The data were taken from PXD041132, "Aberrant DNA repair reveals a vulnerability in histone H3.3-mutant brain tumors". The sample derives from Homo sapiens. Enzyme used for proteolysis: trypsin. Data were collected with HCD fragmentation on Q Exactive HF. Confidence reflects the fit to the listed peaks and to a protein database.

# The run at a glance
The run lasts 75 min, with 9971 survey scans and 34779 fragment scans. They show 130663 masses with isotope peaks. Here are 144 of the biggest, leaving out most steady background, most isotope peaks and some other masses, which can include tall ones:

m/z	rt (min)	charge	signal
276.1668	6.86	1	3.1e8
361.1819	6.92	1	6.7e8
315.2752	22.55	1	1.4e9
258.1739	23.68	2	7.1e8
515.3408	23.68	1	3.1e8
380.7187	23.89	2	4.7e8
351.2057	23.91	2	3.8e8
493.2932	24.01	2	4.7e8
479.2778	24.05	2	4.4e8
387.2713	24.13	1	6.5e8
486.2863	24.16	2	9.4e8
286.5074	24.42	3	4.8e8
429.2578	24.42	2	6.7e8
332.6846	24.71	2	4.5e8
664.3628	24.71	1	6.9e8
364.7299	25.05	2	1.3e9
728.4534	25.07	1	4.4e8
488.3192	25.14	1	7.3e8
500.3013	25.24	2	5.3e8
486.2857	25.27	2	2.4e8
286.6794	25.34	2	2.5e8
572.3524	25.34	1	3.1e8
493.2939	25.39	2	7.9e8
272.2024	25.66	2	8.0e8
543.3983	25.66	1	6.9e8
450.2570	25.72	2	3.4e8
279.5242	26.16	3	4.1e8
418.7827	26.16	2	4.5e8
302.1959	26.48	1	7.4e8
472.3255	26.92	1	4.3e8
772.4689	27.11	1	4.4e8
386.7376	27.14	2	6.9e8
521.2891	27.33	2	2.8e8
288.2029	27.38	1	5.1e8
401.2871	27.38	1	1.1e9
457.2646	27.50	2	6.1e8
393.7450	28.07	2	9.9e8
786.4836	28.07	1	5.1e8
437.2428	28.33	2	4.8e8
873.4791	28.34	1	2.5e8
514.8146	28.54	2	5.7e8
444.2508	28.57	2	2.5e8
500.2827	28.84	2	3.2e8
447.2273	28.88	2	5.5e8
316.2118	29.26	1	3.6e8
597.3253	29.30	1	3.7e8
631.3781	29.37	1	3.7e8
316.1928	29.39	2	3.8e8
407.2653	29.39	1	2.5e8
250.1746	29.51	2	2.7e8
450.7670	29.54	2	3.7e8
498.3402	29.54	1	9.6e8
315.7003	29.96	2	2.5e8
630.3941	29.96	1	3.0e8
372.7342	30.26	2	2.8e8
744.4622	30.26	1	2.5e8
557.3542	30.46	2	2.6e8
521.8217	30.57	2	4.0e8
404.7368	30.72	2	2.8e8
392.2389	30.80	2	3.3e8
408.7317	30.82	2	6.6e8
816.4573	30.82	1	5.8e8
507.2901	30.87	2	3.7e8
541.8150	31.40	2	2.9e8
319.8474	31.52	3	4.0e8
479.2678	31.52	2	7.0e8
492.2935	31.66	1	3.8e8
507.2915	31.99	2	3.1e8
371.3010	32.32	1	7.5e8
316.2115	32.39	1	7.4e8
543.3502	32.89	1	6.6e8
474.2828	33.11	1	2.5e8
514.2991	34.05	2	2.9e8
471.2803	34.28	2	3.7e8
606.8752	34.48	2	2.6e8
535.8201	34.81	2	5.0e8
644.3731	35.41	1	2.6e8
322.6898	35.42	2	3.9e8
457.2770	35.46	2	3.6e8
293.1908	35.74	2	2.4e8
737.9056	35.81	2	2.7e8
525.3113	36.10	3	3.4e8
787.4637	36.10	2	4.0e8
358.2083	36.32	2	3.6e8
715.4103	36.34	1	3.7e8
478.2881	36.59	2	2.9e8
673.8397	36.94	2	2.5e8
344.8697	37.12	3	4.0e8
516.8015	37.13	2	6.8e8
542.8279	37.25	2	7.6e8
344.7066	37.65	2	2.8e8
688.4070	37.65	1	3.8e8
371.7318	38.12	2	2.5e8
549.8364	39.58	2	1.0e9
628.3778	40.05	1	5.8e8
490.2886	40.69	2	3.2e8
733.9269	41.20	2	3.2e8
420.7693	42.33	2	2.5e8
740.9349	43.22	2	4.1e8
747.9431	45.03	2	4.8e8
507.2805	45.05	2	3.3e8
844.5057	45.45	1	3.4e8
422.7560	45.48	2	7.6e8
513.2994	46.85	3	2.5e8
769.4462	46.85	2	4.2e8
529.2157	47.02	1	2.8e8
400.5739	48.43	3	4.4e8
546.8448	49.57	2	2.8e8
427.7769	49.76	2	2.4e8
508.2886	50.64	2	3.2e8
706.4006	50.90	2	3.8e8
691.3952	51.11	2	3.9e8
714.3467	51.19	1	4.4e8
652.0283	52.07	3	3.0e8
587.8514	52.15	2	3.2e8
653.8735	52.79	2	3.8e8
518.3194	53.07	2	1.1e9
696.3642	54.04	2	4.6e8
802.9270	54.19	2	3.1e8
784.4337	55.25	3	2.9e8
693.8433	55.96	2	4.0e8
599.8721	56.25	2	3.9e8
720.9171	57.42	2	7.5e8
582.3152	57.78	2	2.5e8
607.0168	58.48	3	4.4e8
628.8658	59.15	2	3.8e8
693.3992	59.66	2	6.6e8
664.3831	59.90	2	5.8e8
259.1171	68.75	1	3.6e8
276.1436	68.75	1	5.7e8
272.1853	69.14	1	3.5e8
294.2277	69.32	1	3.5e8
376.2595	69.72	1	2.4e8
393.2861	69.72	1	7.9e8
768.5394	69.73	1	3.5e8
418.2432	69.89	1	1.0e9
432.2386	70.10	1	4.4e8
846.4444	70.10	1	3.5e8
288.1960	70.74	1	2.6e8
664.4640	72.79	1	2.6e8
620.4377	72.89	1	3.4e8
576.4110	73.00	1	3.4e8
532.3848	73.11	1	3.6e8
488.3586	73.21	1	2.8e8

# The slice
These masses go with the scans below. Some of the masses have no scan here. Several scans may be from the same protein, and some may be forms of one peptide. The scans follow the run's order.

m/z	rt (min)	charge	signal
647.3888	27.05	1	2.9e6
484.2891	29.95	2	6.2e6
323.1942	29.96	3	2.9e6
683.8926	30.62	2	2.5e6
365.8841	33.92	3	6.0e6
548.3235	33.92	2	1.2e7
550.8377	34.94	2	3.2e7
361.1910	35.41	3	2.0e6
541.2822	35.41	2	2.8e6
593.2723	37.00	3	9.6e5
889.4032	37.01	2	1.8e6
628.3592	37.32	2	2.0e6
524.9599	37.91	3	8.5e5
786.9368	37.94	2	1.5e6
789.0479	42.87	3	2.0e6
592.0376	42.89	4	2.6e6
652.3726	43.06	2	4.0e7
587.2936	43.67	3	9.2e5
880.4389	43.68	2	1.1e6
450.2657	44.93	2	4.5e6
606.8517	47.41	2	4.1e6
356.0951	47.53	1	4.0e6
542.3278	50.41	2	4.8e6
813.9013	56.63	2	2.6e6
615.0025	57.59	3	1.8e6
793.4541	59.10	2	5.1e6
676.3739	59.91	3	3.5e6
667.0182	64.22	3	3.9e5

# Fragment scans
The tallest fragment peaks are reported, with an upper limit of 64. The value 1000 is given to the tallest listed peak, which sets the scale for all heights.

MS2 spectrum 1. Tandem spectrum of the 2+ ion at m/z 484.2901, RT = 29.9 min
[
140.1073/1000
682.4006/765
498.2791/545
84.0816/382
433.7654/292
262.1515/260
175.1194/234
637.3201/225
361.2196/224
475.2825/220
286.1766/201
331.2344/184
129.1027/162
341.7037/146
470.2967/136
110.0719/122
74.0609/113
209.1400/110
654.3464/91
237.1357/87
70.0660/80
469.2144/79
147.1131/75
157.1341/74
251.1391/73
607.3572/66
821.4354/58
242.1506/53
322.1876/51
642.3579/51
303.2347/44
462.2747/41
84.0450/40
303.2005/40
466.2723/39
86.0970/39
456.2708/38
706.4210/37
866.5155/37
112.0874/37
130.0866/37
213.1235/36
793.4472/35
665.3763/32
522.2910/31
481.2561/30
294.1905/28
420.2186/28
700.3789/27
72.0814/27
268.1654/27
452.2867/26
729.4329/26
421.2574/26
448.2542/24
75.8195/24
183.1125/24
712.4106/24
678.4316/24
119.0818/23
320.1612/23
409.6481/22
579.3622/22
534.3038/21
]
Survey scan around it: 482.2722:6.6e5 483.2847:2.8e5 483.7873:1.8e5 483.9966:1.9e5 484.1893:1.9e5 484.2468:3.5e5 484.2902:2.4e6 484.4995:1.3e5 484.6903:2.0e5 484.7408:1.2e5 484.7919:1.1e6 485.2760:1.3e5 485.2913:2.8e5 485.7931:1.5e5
Labelled peaks: y5 (682.4006), y4 (498.2791), y6²⁺ (433.7654), y2 (262.1515), y1 (175.1194), y3 (361.2196), precursor-H2O²⁺ (475.2825), b2 (286.1766), y5²⁺ (341.7037), b3 (470.2967), immonium H (110.0719), a1 (74.0609), internal-HV-CO (209.1400), internal-HV (237.1357), b4 (607.3572), internal-K(prop)H (322.1876), b5 (706.4210), y6 (866.5155), immonium R-NH3 (112.0874), y5-NH3 (665.3763), y4-NH3 (481.2561), internal-K(prop)H-CO (294.1905), immonium V (72.0814), b2-H2O (268.1654), b3-H2O (452.2867), internal-K(prop)HV (421.2574), a5 (678.4316), a4 (579.3622)
Likeliest peptide: TK(prop)K(prop)HVSR [probable, 90%]
From: Large ribosomal subunit protein eL34 (RPL34, P49207)

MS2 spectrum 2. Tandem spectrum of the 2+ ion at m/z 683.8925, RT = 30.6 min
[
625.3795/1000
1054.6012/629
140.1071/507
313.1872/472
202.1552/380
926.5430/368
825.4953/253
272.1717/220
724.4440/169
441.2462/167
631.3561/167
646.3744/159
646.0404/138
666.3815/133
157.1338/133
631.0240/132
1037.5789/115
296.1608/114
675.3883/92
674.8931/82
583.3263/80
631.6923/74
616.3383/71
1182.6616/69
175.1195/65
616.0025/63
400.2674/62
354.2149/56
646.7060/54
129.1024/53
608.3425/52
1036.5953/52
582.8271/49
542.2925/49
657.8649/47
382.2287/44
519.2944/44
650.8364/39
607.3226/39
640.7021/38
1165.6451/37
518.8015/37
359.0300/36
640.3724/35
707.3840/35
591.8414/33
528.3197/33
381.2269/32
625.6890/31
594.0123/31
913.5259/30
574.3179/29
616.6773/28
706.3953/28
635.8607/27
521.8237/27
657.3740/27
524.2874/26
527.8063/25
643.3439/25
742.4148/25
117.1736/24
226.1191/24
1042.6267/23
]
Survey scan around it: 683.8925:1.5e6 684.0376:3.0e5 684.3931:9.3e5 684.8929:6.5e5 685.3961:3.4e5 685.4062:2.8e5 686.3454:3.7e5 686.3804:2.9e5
Labelled peaks: y5 (625.3795), y9 (1054.6012), b2 (313.1872), y8 (926.5430), y7 (825.4953), y2 (272.1717), y6 (724.4440), b3 (441.2462), a1 (157.1338), y9-NH3 (1037.5789), b2-NH3 (296.1608), precursor-NH3²⁺ (675.3883), precursor-H2O²⁺ (674.8931), y10-NH3²⁺ (583.3263), y10 (1182.6616), y1 (175.1195), y3 (400.2674), y6-NH3²⁺ (354.2149), y9-H2O (1036.5953), y10-H2O²⁺ (582.8271), b4 (542.2925), y9-NH3²⁺ (519.2944), y10-NH3 (1165.6451), y9-H2O²⁺ (518.8015), y4 (528.3197), b4-H2O (524.2874), y9²⁺ (527.8063), b5 (643.3439), b6 (742.4148), internal-PQ (226.1191)
Likeliest peptide: K(prop)QQTTVPQKPR [probable, 90%]
From: Polymerase delta-interacting protein 3 (POLDIP3, Q9BY77)

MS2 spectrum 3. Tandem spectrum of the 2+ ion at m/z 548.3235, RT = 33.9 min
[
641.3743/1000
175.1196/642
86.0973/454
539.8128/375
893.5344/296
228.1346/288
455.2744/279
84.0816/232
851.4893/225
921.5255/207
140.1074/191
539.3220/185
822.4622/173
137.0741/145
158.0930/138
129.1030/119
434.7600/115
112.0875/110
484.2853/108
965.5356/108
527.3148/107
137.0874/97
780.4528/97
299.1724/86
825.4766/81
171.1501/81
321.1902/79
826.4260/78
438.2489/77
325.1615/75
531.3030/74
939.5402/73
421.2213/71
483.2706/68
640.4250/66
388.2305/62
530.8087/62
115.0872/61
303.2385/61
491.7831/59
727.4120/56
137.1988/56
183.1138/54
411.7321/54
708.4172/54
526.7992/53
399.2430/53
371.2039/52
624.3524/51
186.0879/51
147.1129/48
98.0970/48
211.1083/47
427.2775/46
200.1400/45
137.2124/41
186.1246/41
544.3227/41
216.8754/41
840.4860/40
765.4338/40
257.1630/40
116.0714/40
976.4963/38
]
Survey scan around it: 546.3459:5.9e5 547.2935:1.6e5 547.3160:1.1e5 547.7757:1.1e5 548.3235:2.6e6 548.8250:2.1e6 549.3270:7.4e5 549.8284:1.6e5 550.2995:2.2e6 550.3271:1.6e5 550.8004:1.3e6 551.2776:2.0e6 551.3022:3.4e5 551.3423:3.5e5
Labelled peaks: y7 (641.3743), y1 (175.1196), immonium L/I (86.0973), precursor-NH3²⁺ (539.8128), a10 (893.5344), b2 (228.1346), b4 (455.2744), y9-NH3 (851.4893), b10 (921.5255), precursor-H2O²⁺ (539.3220), b9 (822.4622), y1-NH3 (158.0930), y9²⁺ (434.7600), immonium R-NH3 (112.0875), y10-NH3 (965.5356), y8-NH3 (780.4528), b3 (299.1724), y7²⁺ (321.1902), b4-NH3 (438.2489), y10-NH3²⁺ (483.2706), y4 (388.2305), y10²⁺ (491.7831), b9²⁺ (411.7321), b7 (708.4172), y8²⁺ (399.2430), y4-NH3 (371.2039), y7-NH3 (624.3524), internal-NA (186.0879), b2-NH3 (211.1083), a4 (427.2775), a2 (200.1400), y6 (544.3227), b8 (765.4338), y2-NH3 (257.1630)
Likeliest peptide: LNARPGVGGVR [secure, 99%]
From: Polymerase delta-interacting protein 3 (POLDIP3, Q9BY77)

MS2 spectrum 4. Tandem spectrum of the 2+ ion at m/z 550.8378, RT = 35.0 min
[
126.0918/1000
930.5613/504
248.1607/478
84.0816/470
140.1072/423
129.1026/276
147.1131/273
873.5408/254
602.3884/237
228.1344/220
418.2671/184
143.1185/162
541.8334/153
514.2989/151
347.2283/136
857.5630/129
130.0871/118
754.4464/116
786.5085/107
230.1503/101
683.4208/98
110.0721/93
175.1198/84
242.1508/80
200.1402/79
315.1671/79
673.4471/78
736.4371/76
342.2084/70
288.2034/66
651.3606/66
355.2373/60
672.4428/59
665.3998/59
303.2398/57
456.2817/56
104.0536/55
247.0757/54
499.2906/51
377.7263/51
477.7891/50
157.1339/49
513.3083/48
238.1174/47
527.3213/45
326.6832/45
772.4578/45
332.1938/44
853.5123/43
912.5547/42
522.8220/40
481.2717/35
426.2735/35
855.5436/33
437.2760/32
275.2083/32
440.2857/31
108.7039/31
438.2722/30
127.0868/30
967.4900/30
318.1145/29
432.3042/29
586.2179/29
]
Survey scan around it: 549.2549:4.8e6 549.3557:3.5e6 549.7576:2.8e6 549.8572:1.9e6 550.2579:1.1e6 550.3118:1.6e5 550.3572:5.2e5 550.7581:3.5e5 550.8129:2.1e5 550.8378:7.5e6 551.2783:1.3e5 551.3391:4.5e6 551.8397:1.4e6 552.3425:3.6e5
Labelled peaks: y2 (248.1607), immonium K-NH3 (84.0816), y1-H2O (129.1026), y1 (147.1131), y5 (602.3884), y4 (418.2671), precursor-H2O²⁺ (541.8334), y3 (347.2283), y1-NH3 (130.0871), b6 (754.4464), a2 (230.1503), b6-H2O (736.4371), b5²⁺ (342.2084), internal-K(prop)AV (355.2373), b5-H2O (665.3998), internal-K(prop)AVT (456.2817), b4 (499.2906), b6²⁺ (377.7263), b8²⁺ (477.7891), b7 (853.5123), b4-H2O (481.2717), internal-LQK(prop) (426.2735)
Likeliest peptide: EKLQK(prop)AVTK [probable, 90%]
From: E3 ubiquitin-protein ligase TRIM38 (TRIM38, O00635)

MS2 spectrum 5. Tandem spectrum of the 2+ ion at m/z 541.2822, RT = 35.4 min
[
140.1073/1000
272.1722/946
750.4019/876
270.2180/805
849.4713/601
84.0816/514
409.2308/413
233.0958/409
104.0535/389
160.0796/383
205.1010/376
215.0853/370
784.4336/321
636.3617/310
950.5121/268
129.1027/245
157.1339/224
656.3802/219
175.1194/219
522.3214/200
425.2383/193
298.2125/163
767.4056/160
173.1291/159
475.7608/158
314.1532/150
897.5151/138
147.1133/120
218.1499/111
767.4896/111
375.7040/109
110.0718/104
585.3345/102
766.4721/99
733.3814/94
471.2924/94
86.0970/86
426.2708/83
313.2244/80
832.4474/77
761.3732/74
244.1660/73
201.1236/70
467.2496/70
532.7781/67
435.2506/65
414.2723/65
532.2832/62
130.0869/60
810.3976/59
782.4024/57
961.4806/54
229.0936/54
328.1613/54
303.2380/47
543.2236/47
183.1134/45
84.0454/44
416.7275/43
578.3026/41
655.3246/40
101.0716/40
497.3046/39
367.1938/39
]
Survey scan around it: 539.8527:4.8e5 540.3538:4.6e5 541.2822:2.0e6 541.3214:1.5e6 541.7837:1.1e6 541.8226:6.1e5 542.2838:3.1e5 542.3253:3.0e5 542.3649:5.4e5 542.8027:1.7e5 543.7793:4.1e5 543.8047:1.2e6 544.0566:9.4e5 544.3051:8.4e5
Labelled peaks: y2 (272.1722), y6 (750.4019), y7 (849.4713), y3 (409.2308), b2 (233.0958), immonium M (104.0535), a2 (205.1010), b2-H2O (215.0853), y5 (636.3617), y8 (950.5121), y1 (175.1194), y7²⁺ (425.2383), internal-TV-CO (173.1291), y8²⁺ (475.7608), b3-H2O (314.1532), y6²⁺ (375.7040), immonium H (110.0718), y6-NH3 (733.3814), immonium L/I (86.0970), y7-NH3 (832.4474), internal-TV (201.1236), y8-NH3²⁺ (467.2496), precursor-H2O²⁺ (532.2832), b7 (810.3976), a7 (782.4024), internal-NN (229.0936), internal-VNN (328.1613), b5-NH3 (543.2236), internal-TV-H2O (183.1134), y7-NH3²⁺ (416.7275), b6-H2O (655.3246), y6-NH3²⁺ (367.1938)
Likeliest peptide: MTVNNLHPR [secure, 99%]
From: Polymerase delta-interacting protein 3 (POLDIP3, Q9BY77)

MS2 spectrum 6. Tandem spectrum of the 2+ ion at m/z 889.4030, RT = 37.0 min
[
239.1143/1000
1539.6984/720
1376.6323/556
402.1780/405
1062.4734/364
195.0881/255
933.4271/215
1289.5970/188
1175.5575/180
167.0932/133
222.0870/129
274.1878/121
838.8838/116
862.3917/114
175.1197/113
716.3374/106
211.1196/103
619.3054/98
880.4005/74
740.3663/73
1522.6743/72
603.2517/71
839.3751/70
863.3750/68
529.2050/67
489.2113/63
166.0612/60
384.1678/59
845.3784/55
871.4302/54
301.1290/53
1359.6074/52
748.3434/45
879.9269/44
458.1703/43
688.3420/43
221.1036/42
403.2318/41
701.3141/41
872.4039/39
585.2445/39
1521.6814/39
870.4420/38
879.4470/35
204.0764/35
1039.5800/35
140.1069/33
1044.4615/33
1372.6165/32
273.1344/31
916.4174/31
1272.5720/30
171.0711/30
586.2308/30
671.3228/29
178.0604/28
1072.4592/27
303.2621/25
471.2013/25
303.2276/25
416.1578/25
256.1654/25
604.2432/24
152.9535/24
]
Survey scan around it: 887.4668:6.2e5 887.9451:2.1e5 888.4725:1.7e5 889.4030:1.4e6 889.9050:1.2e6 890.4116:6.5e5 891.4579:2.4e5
Labelled peaks: b2 (239.1143), y13 (1539.6984), y12 (1376.6323), b3 (402.1780), y9 (1062.4734), y8 (933.4271), y11 (1289.5970), y10 (1175.5575), y2 (274.1878), y14²⁺ (838.8838), y7 (862.3917), y1 (175.1197), b6 (716.3374), a2 (211.1196), y5 (619.3054), precursor-H2O²⁺ (880.4005), y13-NH3 (1522.6743), b5 (603.2517), b4 (489.2113), b3-H2O (384.1678), b7 (845.3784), internal-HY (301.1290), y12-NH3 (1359.6074), y6 (748.3434), a6 (688.3420), b2-H2O (221.1036), y3 (403.2318), b5-H2O (585.2445), y13-H2O (1521.6814), y9-H2O (1044.4615), internal-HY-CO (273.1344), b8 (916.4174), y11-NH3 (1272.5720), b5-NH3 (586.2308), b4-H2O (471.2013)
Likeliest peptide: THYSNIEANESEEVR [secure, 99%]
From: Calpain small subunit 1 (CAPNS1, P04632)

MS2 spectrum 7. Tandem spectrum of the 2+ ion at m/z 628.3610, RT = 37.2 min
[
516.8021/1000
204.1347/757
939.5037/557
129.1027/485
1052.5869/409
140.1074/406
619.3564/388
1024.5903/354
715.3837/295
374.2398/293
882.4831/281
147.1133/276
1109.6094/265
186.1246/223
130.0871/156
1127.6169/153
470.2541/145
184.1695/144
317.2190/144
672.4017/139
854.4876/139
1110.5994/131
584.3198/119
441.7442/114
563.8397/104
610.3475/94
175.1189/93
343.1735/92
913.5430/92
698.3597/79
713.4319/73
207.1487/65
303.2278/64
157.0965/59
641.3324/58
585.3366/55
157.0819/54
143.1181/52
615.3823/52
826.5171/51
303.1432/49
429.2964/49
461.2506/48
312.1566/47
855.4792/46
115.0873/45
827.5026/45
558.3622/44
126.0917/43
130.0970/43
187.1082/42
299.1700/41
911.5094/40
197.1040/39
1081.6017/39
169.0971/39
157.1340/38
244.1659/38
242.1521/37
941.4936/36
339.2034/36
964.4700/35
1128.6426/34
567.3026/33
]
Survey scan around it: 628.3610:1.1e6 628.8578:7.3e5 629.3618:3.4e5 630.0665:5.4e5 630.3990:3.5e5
Labelled peaks: nothing assigned
Likeliest peptide: unassigned

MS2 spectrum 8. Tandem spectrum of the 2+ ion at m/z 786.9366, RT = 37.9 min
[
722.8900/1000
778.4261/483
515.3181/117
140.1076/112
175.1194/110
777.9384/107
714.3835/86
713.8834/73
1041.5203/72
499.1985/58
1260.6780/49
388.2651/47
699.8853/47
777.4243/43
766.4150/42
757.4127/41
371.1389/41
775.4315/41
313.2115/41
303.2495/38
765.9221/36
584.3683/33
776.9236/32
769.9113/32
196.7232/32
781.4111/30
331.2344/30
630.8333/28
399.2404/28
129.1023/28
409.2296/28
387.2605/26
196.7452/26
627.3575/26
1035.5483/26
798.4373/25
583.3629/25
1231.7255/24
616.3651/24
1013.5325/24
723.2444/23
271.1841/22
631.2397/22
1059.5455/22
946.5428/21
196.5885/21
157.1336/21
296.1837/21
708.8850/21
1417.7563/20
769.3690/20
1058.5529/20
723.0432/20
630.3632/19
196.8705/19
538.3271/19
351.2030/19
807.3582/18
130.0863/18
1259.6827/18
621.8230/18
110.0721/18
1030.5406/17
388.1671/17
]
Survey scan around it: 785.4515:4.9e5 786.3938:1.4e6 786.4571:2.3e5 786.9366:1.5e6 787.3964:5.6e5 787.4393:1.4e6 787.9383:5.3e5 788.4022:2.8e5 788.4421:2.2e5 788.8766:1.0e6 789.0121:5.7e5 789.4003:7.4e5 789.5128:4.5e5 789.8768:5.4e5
Labelled peaks: precursor-NH3²⁺ (778.4261), y4 (515.3181), precursor-H2O²⁺ (777.9384), b11²⁺+i (714.3835), b11²⁺ (713.8834), b8-NH3 (1041.5203), y11-H2O²⁺ (699.8853), y6 (775.4315), b2 (313.2115), b6-NH3 (781.4111), y2 (331.2344), y10²⁺ (630.8333), y1-H2O (129.1023), y8 (1035.5483), b6 (798.4373), b2-NH3 (296.1837), y11²⁺ (708.8850), b8 (1058.5529), b4 (538.3271), y1-NH3 (130.0863), b10²⁺ (621.8230)
Likeliest peptide: RRPQPYPYPSK(prop)K [probable, 90%]
From: Thioredoxin-related transmembrane protein 1 (TMX1, Q9H3N1)

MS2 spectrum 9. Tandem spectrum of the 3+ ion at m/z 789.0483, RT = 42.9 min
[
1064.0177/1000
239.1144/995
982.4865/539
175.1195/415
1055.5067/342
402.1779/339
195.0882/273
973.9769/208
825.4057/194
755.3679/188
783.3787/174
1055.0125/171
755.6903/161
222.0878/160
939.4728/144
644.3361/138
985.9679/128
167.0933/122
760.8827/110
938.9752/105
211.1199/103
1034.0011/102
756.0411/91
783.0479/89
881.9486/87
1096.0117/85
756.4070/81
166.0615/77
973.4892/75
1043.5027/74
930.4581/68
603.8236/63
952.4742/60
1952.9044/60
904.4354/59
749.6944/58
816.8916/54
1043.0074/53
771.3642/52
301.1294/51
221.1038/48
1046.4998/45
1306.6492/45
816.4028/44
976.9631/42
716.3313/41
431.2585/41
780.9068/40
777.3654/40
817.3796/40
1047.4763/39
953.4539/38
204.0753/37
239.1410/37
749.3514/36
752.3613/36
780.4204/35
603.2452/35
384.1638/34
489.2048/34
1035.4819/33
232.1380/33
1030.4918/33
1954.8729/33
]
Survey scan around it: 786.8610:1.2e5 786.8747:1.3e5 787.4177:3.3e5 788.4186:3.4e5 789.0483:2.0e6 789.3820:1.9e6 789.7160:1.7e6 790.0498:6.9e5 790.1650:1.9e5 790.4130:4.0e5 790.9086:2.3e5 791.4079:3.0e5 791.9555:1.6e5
Relative to scan 6, this peptide measures about 587.33 Da heavier. Recurring here: scan 6's b2, b3, b4, b6 and y1.
Labelled peaks: y17²⁺ (1064.0177), b2 (239.1144), y16²⁺ (982.4865), y1 (175.1195), y17-NH3²⁺ (1055.5067), b3 (402.1779), y16-NH3²⁺ (973.9769), y13²⁺ (825.4057), y18³⁺ (755.3679), precursor-NH3³⁺ (783.3787), y17-H2O²⁺ (1055.0125), y15²⁺+i (939.4728), y12²⁺ (760.8827), y15²⁺ (938.9752), a2 (211.1199), precursor-H2O³⁺ (783.0479), y14²⁺ (881.9486), b18²⁺ (1096.0117), y16-H2O²⁺ (973.4892), y15-NH3²⁺ (930.4581), y9²⁺ (603.8236), y13-NH3²⁺ (816.8916), internal-HY (301.1294), b2-H2O (221.1038), y13-H2O²⁺ (816.4028), b6 (716.3313), y6²⁺ (431.2585), b3-H2O (384.1638), b4 (489.2048)
Likeliest peptide: THYSNIEANESEEVRQFRR [secure, 99%]
From: Calpain small subunit 1 (CAPNS1, P04632)

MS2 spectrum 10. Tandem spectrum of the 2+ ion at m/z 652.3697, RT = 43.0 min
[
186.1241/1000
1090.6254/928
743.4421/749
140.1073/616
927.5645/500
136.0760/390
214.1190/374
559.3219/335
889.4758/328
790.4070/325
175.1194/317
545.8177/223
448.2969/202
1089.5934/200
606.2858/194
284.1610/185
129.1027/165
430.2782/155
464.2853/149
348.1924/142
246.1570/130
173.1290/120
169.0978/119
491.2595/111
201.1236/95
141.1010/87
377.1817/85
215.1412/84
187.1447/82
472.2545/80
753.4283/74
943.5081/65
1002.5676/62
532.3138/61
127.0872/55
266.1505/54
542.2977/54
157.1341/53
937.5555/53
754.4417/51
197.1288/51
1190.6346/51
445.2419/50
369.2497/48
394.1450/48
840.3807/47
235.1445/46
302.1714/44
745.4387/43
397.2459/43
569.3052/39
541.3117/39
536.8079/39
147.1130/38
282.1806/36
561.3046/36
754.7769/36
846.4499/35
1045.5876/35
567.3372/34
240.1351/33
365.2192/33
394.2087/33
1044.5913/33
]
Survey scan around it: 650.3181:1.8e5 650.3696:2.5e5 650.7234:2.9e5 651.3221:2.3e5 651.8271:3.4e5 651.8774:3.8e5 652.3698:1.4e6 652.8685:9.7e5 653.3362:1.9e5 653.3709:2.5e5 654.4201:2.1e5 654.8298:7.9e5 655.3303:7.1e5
Labelled peaks: y8 (889.4758), y7 (790.4070), y1 (175.1194), y10 (1089.5934), y6 (606.2858), b3-H2O (284.1610), y2 (246.1570), y5 (491.2595), b2 (215.1412), a2 (187.1447), y9 (1002.5676), b2-H2O (197.1288), y11 (1190.6346), y8²⁺ (445.2419), b3 (302.1714), b4-H2O (397.2459)
Likeliest peptide: ITSIVK(prop)DSSAAR [probable, 90%]
From: Syntenin-1 (SDCBP, O00560)

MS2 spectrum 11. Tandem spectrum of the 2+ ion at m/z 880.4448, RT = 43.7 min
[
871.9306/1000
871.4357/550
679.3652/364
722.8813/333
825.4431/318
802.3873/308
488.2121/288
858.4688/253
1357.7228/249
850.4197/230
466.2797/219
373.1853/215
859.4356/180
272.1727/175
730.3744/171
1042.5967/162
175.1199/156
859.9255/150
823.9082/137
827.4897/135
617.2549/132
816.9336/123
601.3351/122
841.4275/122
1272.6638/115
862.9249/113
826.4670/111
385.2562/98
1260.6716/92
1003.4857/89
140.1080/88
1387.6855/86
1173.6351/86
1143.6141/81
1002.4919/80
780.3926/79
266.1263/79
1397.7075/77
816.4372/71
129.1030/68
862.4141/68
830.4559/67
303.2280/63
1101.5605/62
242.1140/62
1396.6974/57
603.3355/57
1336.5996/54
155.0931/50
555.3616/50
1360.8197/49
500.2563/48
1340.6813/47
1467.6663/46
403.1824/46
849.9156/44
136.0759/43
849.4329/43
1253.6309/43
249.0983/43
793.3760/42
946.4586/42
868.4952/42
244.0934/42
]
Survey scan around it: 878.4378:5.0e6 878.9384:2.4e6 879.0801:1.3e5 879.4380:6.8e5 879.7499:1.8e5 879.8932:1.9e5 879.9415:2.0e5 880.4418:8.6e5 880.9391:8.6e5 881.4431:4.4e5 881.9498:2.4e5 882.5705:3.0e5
Labelled peaks: precursor-NH3²⁺ (871.9306), precursor-H2O²⁺ (871.4357), y11²⁺ (679.3652), y12²⁺ (722.8813), y7 (858.4688), y11 (1357.7228), y2 (272.1727), y6 (730.3744), y8 (1042.5967), y1 (175.1199), y14²⁺ (823.9082), y5 (601.3351), y3 (385.2562), y10 (1260.6716), y9 (1173.6351), y13²⁺ (780.3926), internal-PSMK(prop) (500.2563), y11-NH3 (1340.6813), b4 (403.1824)
Likeliest peptide: LSDSPSMK(prop)KESELPR [probable, 90%]
From: Polymerase delta-interacting protein 3 (POLDIP3, Q9BY77)

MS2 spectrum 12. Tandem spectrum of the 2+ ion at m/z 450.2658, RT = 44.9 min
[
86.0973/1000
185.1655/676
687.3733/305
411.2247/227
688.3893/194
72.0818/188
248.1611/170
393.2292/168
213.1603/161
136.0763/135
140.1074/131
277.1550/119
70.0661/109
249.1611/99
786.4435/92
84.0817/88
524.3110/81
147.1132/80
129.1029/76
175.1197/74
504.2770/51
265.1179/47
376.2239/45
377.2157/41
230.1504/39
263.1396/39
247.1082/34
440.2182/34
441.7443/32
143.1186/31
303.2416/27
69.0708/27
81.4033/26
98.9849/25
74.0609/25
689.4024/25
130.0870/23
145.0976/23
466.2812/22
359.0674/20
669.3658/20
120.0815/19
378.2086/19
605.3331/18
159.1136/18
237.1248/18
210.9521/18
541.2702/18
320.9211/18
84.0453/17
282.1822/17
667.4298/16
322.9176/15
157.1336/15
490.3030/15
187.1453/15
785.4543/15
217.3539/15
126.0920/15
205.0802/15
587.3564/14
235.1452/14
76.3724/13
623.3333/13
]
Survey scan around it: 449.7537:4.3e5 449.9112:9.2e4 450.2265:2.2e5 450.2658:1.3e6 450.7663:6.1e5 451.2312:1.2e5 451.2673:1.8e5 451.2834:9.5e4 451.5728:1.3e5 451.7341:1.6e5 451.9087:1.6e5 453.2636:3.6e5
Labelled peaks: immonium L/I (86.0973), a2 (185.1655), y5 (687.3733), y3 (411.2247), immonium V (72.0818), y2 (248.1611), b2 (213.1603), immonium Y (136.0763), internal-YL (277.1550), internal-YL-CO (249.1611), y6 (786.4435), immonium K-NH3 (84.0817), y4 (524.3110), y1 (147.1132), y1-H2O (129.1029), internal-YT (265.1179), b3 (376.2239), y2-H2O (230.1504), internal-VY (263.1396), internal-YT-H2O (247.1082), internal-YLY (440.2182), immonium T (74.0609), y1-NH3 (130.0870), y5-H2O (669.3658), internal-YT-CO (237.1248), internal-YLYT (541.2702), internal-VY-CO (235.1452)
Likeliest peptide: IVYLYTK [secure, 99%]
From: Large ribosomal subunit protein eL34 (RPL34, P49207)

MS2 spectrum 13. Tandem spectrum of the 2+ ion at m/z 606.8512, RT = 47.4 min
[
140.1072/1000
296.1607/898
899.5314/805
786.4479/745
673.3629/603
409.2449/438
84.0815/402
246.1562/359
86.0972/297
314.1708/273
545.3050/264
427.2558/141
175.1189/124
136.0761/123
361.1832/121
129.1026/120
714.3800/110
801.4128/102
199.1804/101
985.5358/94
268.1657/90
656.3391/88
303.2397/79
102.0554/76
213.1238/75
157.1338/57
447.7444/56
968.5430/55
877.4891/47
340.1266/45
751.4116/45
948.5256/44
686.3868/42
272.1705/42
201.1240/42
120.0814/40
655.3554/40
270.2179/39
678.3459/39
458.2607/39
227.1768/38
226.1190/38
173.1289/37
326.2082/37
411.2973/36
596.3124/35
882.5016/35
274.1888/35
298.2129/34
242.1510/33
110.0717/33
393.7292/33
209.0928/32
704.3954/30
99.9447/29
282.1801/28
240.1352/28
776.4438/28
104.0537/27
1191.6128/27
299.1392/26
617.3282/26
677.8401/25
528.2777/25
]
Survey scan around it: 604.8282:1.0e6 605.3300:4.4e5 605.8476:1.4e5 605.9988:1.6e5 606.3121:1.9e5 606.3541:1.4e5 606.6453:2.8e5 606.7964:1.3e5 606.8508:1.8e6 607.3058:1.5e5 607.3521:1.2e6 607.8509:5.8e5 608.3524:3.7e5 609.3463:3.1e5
Labelled peaks: b2-H2O (296.1607), y7 (899.5314), y6 (786.4479), y5 (673.3629), b3-H2O (409.2449), y2 (246.1562), immonium L/I (86.0972), b2 (314.1708), y4 (545.3050), b3 (427.2558), y1 (175.1189), y3 (361.1832), internal-LL-CO (199.1804), y5-NH3 (656.3391), a1 (102.0554), y5-H2O (655.3554), internal-K(prop)L-CO (270.2179), internal-LL (227.1768), internal-K(prop)LL (411.2973), y7-NH3 (882.5016), internal-K(prop)L (298.2129), internal-LQ (242.1510), y6²⁺ (393.7292), y4-NH3 (528.2777)
Likeliest peptide: EK(prop)LLQK(prop)DAR [probable, 90%]
From: Polymerase delta-interacting protein 3 (POLDIP3, Q9BY77)

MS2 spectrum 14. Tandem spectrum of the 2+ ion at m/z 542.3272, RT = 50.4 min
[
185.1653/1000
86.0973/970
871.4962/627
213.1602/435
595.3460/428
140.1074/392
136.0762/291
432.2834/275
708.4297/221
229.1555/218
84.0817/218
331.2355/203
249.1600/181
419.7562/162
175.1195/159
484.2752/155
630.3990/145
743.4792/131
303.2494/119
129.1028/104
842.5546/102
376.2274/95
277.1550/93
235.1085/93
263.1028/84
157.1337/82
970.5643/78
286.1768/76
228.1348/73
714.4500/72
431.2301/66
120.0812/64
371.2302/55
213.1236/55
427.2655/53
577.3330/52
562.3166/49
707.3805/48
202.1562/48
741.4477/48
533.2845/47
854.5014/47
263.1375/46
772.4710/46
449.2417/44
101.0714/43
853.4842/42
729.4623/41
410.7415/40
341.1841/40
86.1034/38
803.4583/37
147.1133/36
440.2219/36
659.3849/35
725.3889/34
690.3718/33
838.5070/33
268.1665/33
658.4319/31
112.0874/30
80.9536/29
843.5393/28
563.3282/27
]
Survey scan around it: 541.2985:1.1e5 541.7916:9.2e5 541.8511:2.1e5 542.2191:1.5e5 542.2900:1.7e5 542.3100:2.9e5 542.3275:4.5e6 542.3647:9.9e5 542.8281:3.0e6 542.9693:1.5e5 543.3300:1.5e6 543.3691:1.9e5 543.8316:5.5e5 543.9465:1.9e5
Relative to scan 12, the neutral mass is about 184.12 Da heavier. Shared peaks include that scan's b2, b3 and y1. Moved by the same mass: that scan's y2 to 432.2834 (y3 here), y3 to 595.3460 (y4 here), y4 to 708.4297 (y5 here), y5 to 871.4962 (y6 here), y6 to 970.5643 (y7 here).
Labelled peaks: a2 (185.1653), immonium L/I (86.0973), y6 (871.4962), b2 (213.1602), y4 (595.3460), immonium Y (136.0762), y3 (432.2834), y5 (708.4297), immonium K-NH3 (84.0817), y2 (331.2355), internal-YL-CO (249.1600), y1-H2O (129.1028), b3 (376.2274), internal-YL (277.1550), y7 (970.5643), internal-TK(prop) (286.1768), internal-YTK(prop)-H2O (431.2301), y4-H2O (577.3330), internal-VY (263.1375), internal-YTK(prop) (449.2417), y6-H2O (853.4842), y1 (147.1133), internal-YLY (440.2219), internal-TK(prop)-H2O (268.1665)
Likeliest peptide: IVYLYTK(prop)K [probable, 90%]
From: Large ribosomal subunit protein eL34 (RPL34, P49207)

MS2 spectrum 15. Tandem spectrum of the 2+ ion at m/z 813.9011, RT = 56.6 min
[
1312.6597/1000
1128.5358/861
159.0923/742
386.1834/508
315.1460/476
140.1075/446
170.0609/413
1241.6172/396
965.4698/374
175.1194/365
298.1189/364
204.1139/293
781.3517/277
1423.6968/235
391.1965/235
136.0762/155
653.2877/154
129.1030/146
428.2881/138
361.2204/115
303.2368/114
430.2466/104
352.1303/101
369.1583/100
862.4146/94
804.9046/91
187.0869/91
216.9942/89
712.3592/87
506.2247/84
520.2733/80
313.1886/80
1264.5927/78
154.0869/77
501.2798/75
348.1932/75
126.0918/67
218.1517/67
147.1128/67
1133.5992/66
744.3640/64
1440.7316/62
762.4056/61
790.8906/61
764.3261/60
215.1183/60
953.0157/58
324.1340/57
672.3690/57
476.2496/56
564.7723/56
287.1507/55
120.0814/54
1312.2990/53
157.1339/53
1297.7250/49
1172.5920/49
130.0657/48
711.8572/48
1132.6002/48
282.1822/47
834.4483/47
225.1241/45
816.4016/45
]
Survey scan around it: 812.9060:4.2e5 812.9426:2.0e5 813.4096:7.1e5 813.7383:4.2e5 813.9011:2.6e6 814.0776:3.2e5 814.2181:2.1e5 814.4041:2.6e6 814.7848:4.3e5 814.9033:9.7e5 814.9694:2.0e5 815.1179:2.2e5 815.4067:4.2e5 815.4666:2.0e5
Labelled peaks: y10 (1312.6597), y8 (1128.5358), immonium W (159.0923), b3 (386.1834), b2 (315.1460), y9 (1241.6172), y7 (965.4698), y1 (175.1194), b2-NH3 (298.1189), y6 (781.3517), y11-NH3 (1423.6968), y3 (391.1965), immonium Y (136.0762), y5 (653.2877), b3-NH3 (369.1583), precursor-H2O²⁺ (804.9046), y4 (506.2247), internal-K(prop)Q (313.1886), internal-YK(prop) (348.1932), y11 (1440.7316), y6-NH3 (764.3261), internal-YK(prop)Q (476.2496), y8²⁺ (564.7723), a2 (287.1507), immonium F (120.0814), y11-H2O²⁺ (711.8572)
Likeliest peptide: WQAIYK(prop)QFDTDR [probable, 90%]
From: Calpain small subunit 1 (CAPNS1, P04632)

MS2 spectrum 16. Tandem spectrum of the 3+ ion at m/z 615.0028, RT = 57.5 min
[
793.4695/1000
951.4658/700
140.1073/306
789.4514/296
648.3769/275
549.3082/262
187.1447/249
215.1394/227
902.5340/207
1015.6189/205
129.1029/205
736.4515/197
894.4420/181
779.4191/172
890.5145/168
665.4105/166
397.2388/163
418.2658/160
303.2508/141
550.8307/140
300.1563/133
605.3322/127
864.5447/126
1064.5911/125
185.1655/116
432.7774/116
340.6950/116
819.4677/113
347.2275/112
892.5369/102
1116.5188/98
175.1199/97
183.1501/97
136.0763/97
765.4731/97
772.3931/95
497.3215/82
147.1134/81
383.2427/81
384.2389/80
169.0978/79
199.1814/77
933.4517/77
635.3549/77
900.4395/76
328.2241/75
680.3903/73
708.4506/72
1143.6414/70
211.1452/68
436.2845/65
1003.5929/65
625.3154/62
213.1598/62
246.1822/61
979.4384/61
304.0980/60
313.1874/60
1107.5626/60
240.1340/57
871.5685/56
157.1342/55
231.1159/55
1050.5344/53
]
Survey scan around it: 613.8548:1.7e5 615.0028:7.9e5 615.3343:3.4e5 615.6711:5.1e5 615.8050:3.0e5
Labelled peaks: b8 (793.4695), y9 (951.4658), y6 (648.3769), y5 (549.3082), y1-H2O (129.1029), b7 (736.4515), y8 (894.4420), y7 (779.4191), b6 (665.4105), b8²⁺ (397.2388), y4 (418.2658), a9 (864.5447), b11 (1064.5911), y3 (347.2275), b9 (892.5369), internal-LP-CO (183.1501), a8 (765.4731), b4 (497.3215), y1 (147.1134), b3 (384.2389), internal-PA (169.0978), y9-H2O (933.4517), a7 (708.4506), internal-LP (211.1452), y13²⁺ (625.3154), y2 (246.1822), internal-GDM (304.0980), y11 (1107.5626), internal-PAA (240.1340), internal-MV (231.1159), y10 (1050.5344)
Likeliest peptide: LNRLPAAGVGDMVMATVK [secure, 99%]
From: Large ribosomal subunit protein uL14 (RPL23, P62829)

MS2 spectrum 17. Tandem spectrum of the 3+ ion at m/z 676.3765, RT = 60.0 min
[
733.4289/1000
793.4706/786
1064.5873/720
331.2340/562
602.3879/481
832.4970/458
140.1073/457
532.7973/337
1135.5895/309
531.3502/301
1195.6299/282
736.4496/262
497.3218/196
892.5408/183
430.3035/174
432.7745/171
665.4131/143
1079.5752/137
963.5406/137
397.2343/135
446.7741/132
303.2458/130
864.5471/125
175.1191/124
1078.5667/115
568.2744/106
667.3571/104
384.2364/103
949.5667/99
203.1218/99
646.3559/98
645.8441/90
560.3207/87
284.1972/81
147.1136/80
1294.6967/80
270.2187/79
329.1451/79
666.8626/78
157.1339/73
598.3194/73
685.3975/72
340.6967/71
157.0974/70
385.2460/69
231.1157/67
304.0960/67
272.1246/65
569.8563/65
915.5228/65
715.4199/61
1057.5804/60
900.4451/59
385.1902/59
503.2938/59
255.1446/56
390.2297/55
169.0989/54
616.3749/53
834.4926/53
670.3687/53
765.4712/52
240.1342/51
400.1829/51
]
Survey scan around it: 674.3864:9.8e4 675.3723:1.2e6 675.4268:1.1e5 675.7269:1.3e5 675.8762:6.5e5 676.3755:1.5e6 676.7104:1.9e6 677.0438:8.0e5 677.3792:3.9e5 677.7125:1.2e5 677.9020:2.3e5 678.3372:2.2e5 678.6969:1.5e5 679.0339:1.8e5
Compared with scan 16, this peptide measures about 184.12 Da heavier. Shared peaks include that scan's b4, b6, b7, b8, b8²⁺, b9, b11 and y1. Shifted by that mass: that scan's y2 to 430.3035 (y3 here), y3 to 531.3502 (y4 here), y4 to 602.3879 (y5 here), y5 to 733.4289 (y6 here), y6 to 832.4970 (y7 here).
Labelled peaks: y6 (733.4289), b8 (793.4706), b11 (1064.5873), y2 (331.2340), y5 (602.3879), y7 (832.4970), b11²⁺ (532.7973), y10 (1135.5895), y4 (531.3502), b12 (1195.6299), b7 (736.4496), b4 (497.3218), b9 (892.5408), y3 (430.3035), b6 (665.4131), y9+i (1079.5752), y8 (963.5406), b8²⁺ (397.2343), b9²⁺ (446.7741), a9 (864.5471), y9 (1078.5667), b3 (384.2364), b10 (949.5667), internal-MV-CO (203.1218), internal-VK(prop) (284.1972), y1 (147.1136), b13 (1294.6967), internal-GVGD (329.1451), b12²⁺ (598.3194), internal-GV (157.0974), internal-TVK(prop) (385.2460), internal-MV (231.1157), internal-GDM (304.0960), internal-VGD (272.1246), y6-H2O (715.4199), internal-PA (169.0989), precursor-H2O³⁺ (670.3687), a8 (765.4712), internal-PAA (240.1342)
Likeliest peptide: LNRLPAAGVGDMVMATVK(prop)K [probable, 90%]
From: Large ribosomal subunit protein uL14 (RPL23, P62829)

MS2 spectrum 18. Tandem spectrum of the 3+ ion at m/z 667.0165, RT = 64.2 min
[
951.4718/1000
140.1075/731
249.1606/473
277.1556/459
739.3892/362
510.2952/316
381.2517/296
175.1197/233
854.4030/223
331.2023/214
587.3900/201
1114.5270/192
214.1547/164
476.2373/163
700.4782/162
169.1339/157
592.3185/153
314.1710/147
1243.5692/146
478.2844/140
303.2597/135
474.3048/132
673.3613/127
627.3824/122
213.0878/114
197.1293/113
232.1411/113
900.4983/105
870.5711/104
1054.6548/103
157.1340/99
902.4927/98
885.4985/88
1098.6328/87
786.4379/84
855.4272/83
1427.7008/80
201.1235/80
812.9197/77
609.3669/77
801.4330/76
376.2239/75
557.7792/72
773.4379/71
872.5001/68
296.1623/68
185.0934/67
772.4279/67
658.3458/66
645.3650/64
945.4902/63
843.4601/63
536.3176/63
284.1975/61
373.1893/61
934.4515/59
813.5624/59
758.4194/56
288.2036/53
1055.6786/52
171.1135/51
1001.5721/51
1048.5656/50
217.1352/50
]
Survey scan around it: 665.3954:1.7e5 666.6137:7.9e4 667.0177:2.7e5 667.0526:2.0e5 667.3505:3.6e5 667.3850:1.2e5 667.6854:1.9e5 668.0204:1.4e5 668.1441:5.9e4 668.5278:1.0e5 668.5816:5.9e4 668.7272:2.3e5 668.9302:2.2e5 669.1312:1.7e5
Labelled peaks: y8 (951.4718), a2 (249.1606), b2 (277.1556), y6 (739.3892), internal-PVK(prop)E (510.2952), internal-PVK(prop) (381.2517), y1 (175.1197), y7 (854.4030), y3 (331.2023), y9 (1114.5270), y8²⁺ (476.2373), internal-VP-CO (169.1339), y5 (592.3185), internal-K(prop)E (314.1710), y10 (1243.5692), y4 (478.2844), internal-PD (213.0878), internal-VP (197.1293), y2 (232.1411), b7 (885.4985), y11 (1427.7008), b3 (376.2239), y9²⁺ (557.7792), internal-K(prop)E-H2O (296.1623), internal-PD-CO (185.0934), internal-VK(prop) (284.1975), y8-NH3 (934.4515), b8 (1048.5656)
Likeliest peptide: LYVPVK(prop)EYPDFNFVGR [probable, 90%]
From: KH domain-containing RNA-binding protein QKI (QKI, Q96PU8)

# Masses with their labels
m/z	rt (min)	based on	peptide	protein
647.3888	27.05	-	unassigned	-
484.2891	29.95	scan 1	TK(prop)K(prop)HVSR	RPL34
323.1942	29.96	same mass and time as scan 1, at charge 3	TK(prop)K(prop)HVSR	RPL34
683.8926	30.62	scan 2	K(prop)QQTTVPQKPR	POLDIP3
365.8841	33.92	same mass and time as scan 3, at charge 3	LNARPGVGGVR	POLDIP3
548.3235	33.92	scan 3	LNARPGVGGVR	POLDIP3
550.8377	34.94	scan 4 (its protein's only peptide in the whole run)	EKLQK(prop)AVTK	TRIM38 (rests on one peptide)
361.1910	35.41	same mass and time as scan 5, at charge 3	MTVNNLHPR	POLDIP3
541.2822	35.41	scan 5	MTVNNLHPR	POLDIP3
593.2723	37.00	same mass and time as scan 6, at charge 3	THYSNIEANESEEVR	CAPNS1
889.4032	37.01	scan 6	THYSNIEANESEEVR	CAPNS1
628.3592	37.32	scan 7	unassigned	-
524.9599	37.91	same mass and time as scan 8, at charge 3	RRPQPYPYPSK(prop)K	TMX1
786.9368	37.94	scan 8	RRPQPYPYPSK(prop)K	TMX1
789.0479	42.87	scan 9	THYSNIEANESEEVRQFRR	CAPNS1
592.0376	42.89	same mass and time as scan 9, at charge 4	THYSNIEANESEEVRQFRR	CAPNS1
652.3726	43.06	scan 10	ITSIVK(prop)DSSAAR	SDCBP
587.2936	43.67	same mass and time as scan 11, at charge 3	LSDSPSMK(prop)KESELPR	POLDIP3
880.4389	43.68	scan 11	LSDSPSMK(prop)KESELPR	POLDIP3
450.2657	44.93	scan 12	IVYLYTK	RPL34
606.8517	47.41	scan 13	EK(prop)LLQK(prop)DAR	POLDIP3
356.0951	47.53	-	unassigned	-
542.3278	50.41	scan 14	IVYLYTK(prop)K	RPL34
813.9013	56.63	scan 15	WQAIYK(prop)QFDTDR	CAPNS1
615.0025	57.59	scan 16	LNRLPAAGVGDMVMATVK	RPL23
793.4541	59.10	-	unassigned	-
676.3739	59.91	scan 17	LNRLPAAGVGDMVMATVK(prop)K	RPL23
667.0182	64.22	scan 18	LYVPVK(prop)EYPDFNFVGR	QKI

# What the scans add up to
- Scans 1, 12 and 14: 3 peptides of Large ribosomal subunit protein eL34 (RPL34, P49207). These scans cover residues 30-37 and 70-76 of its 117 residues.
- Scans 2, 3, 5, 11 and 13: 5 peptides of Polymerase delta-interacting protein 3 (POLDIP3, Q9BY77). These scans cover residues 21-31, 76-84, 102-112, 282-290 and 365-379 of its 421 residues.
- Scans 6, 9 and 15: 3 peptides of Calpain small subunit 1 (CAPNS1, P04632). These scans cover residues 85-103 and 174-185 of its 268 residues.
- Scans 16 and 17: 2 peptides of Large ribosomal subunit protein uL14 (RPL23, P62829). These scans cover residues 49-67 of its 140 residues.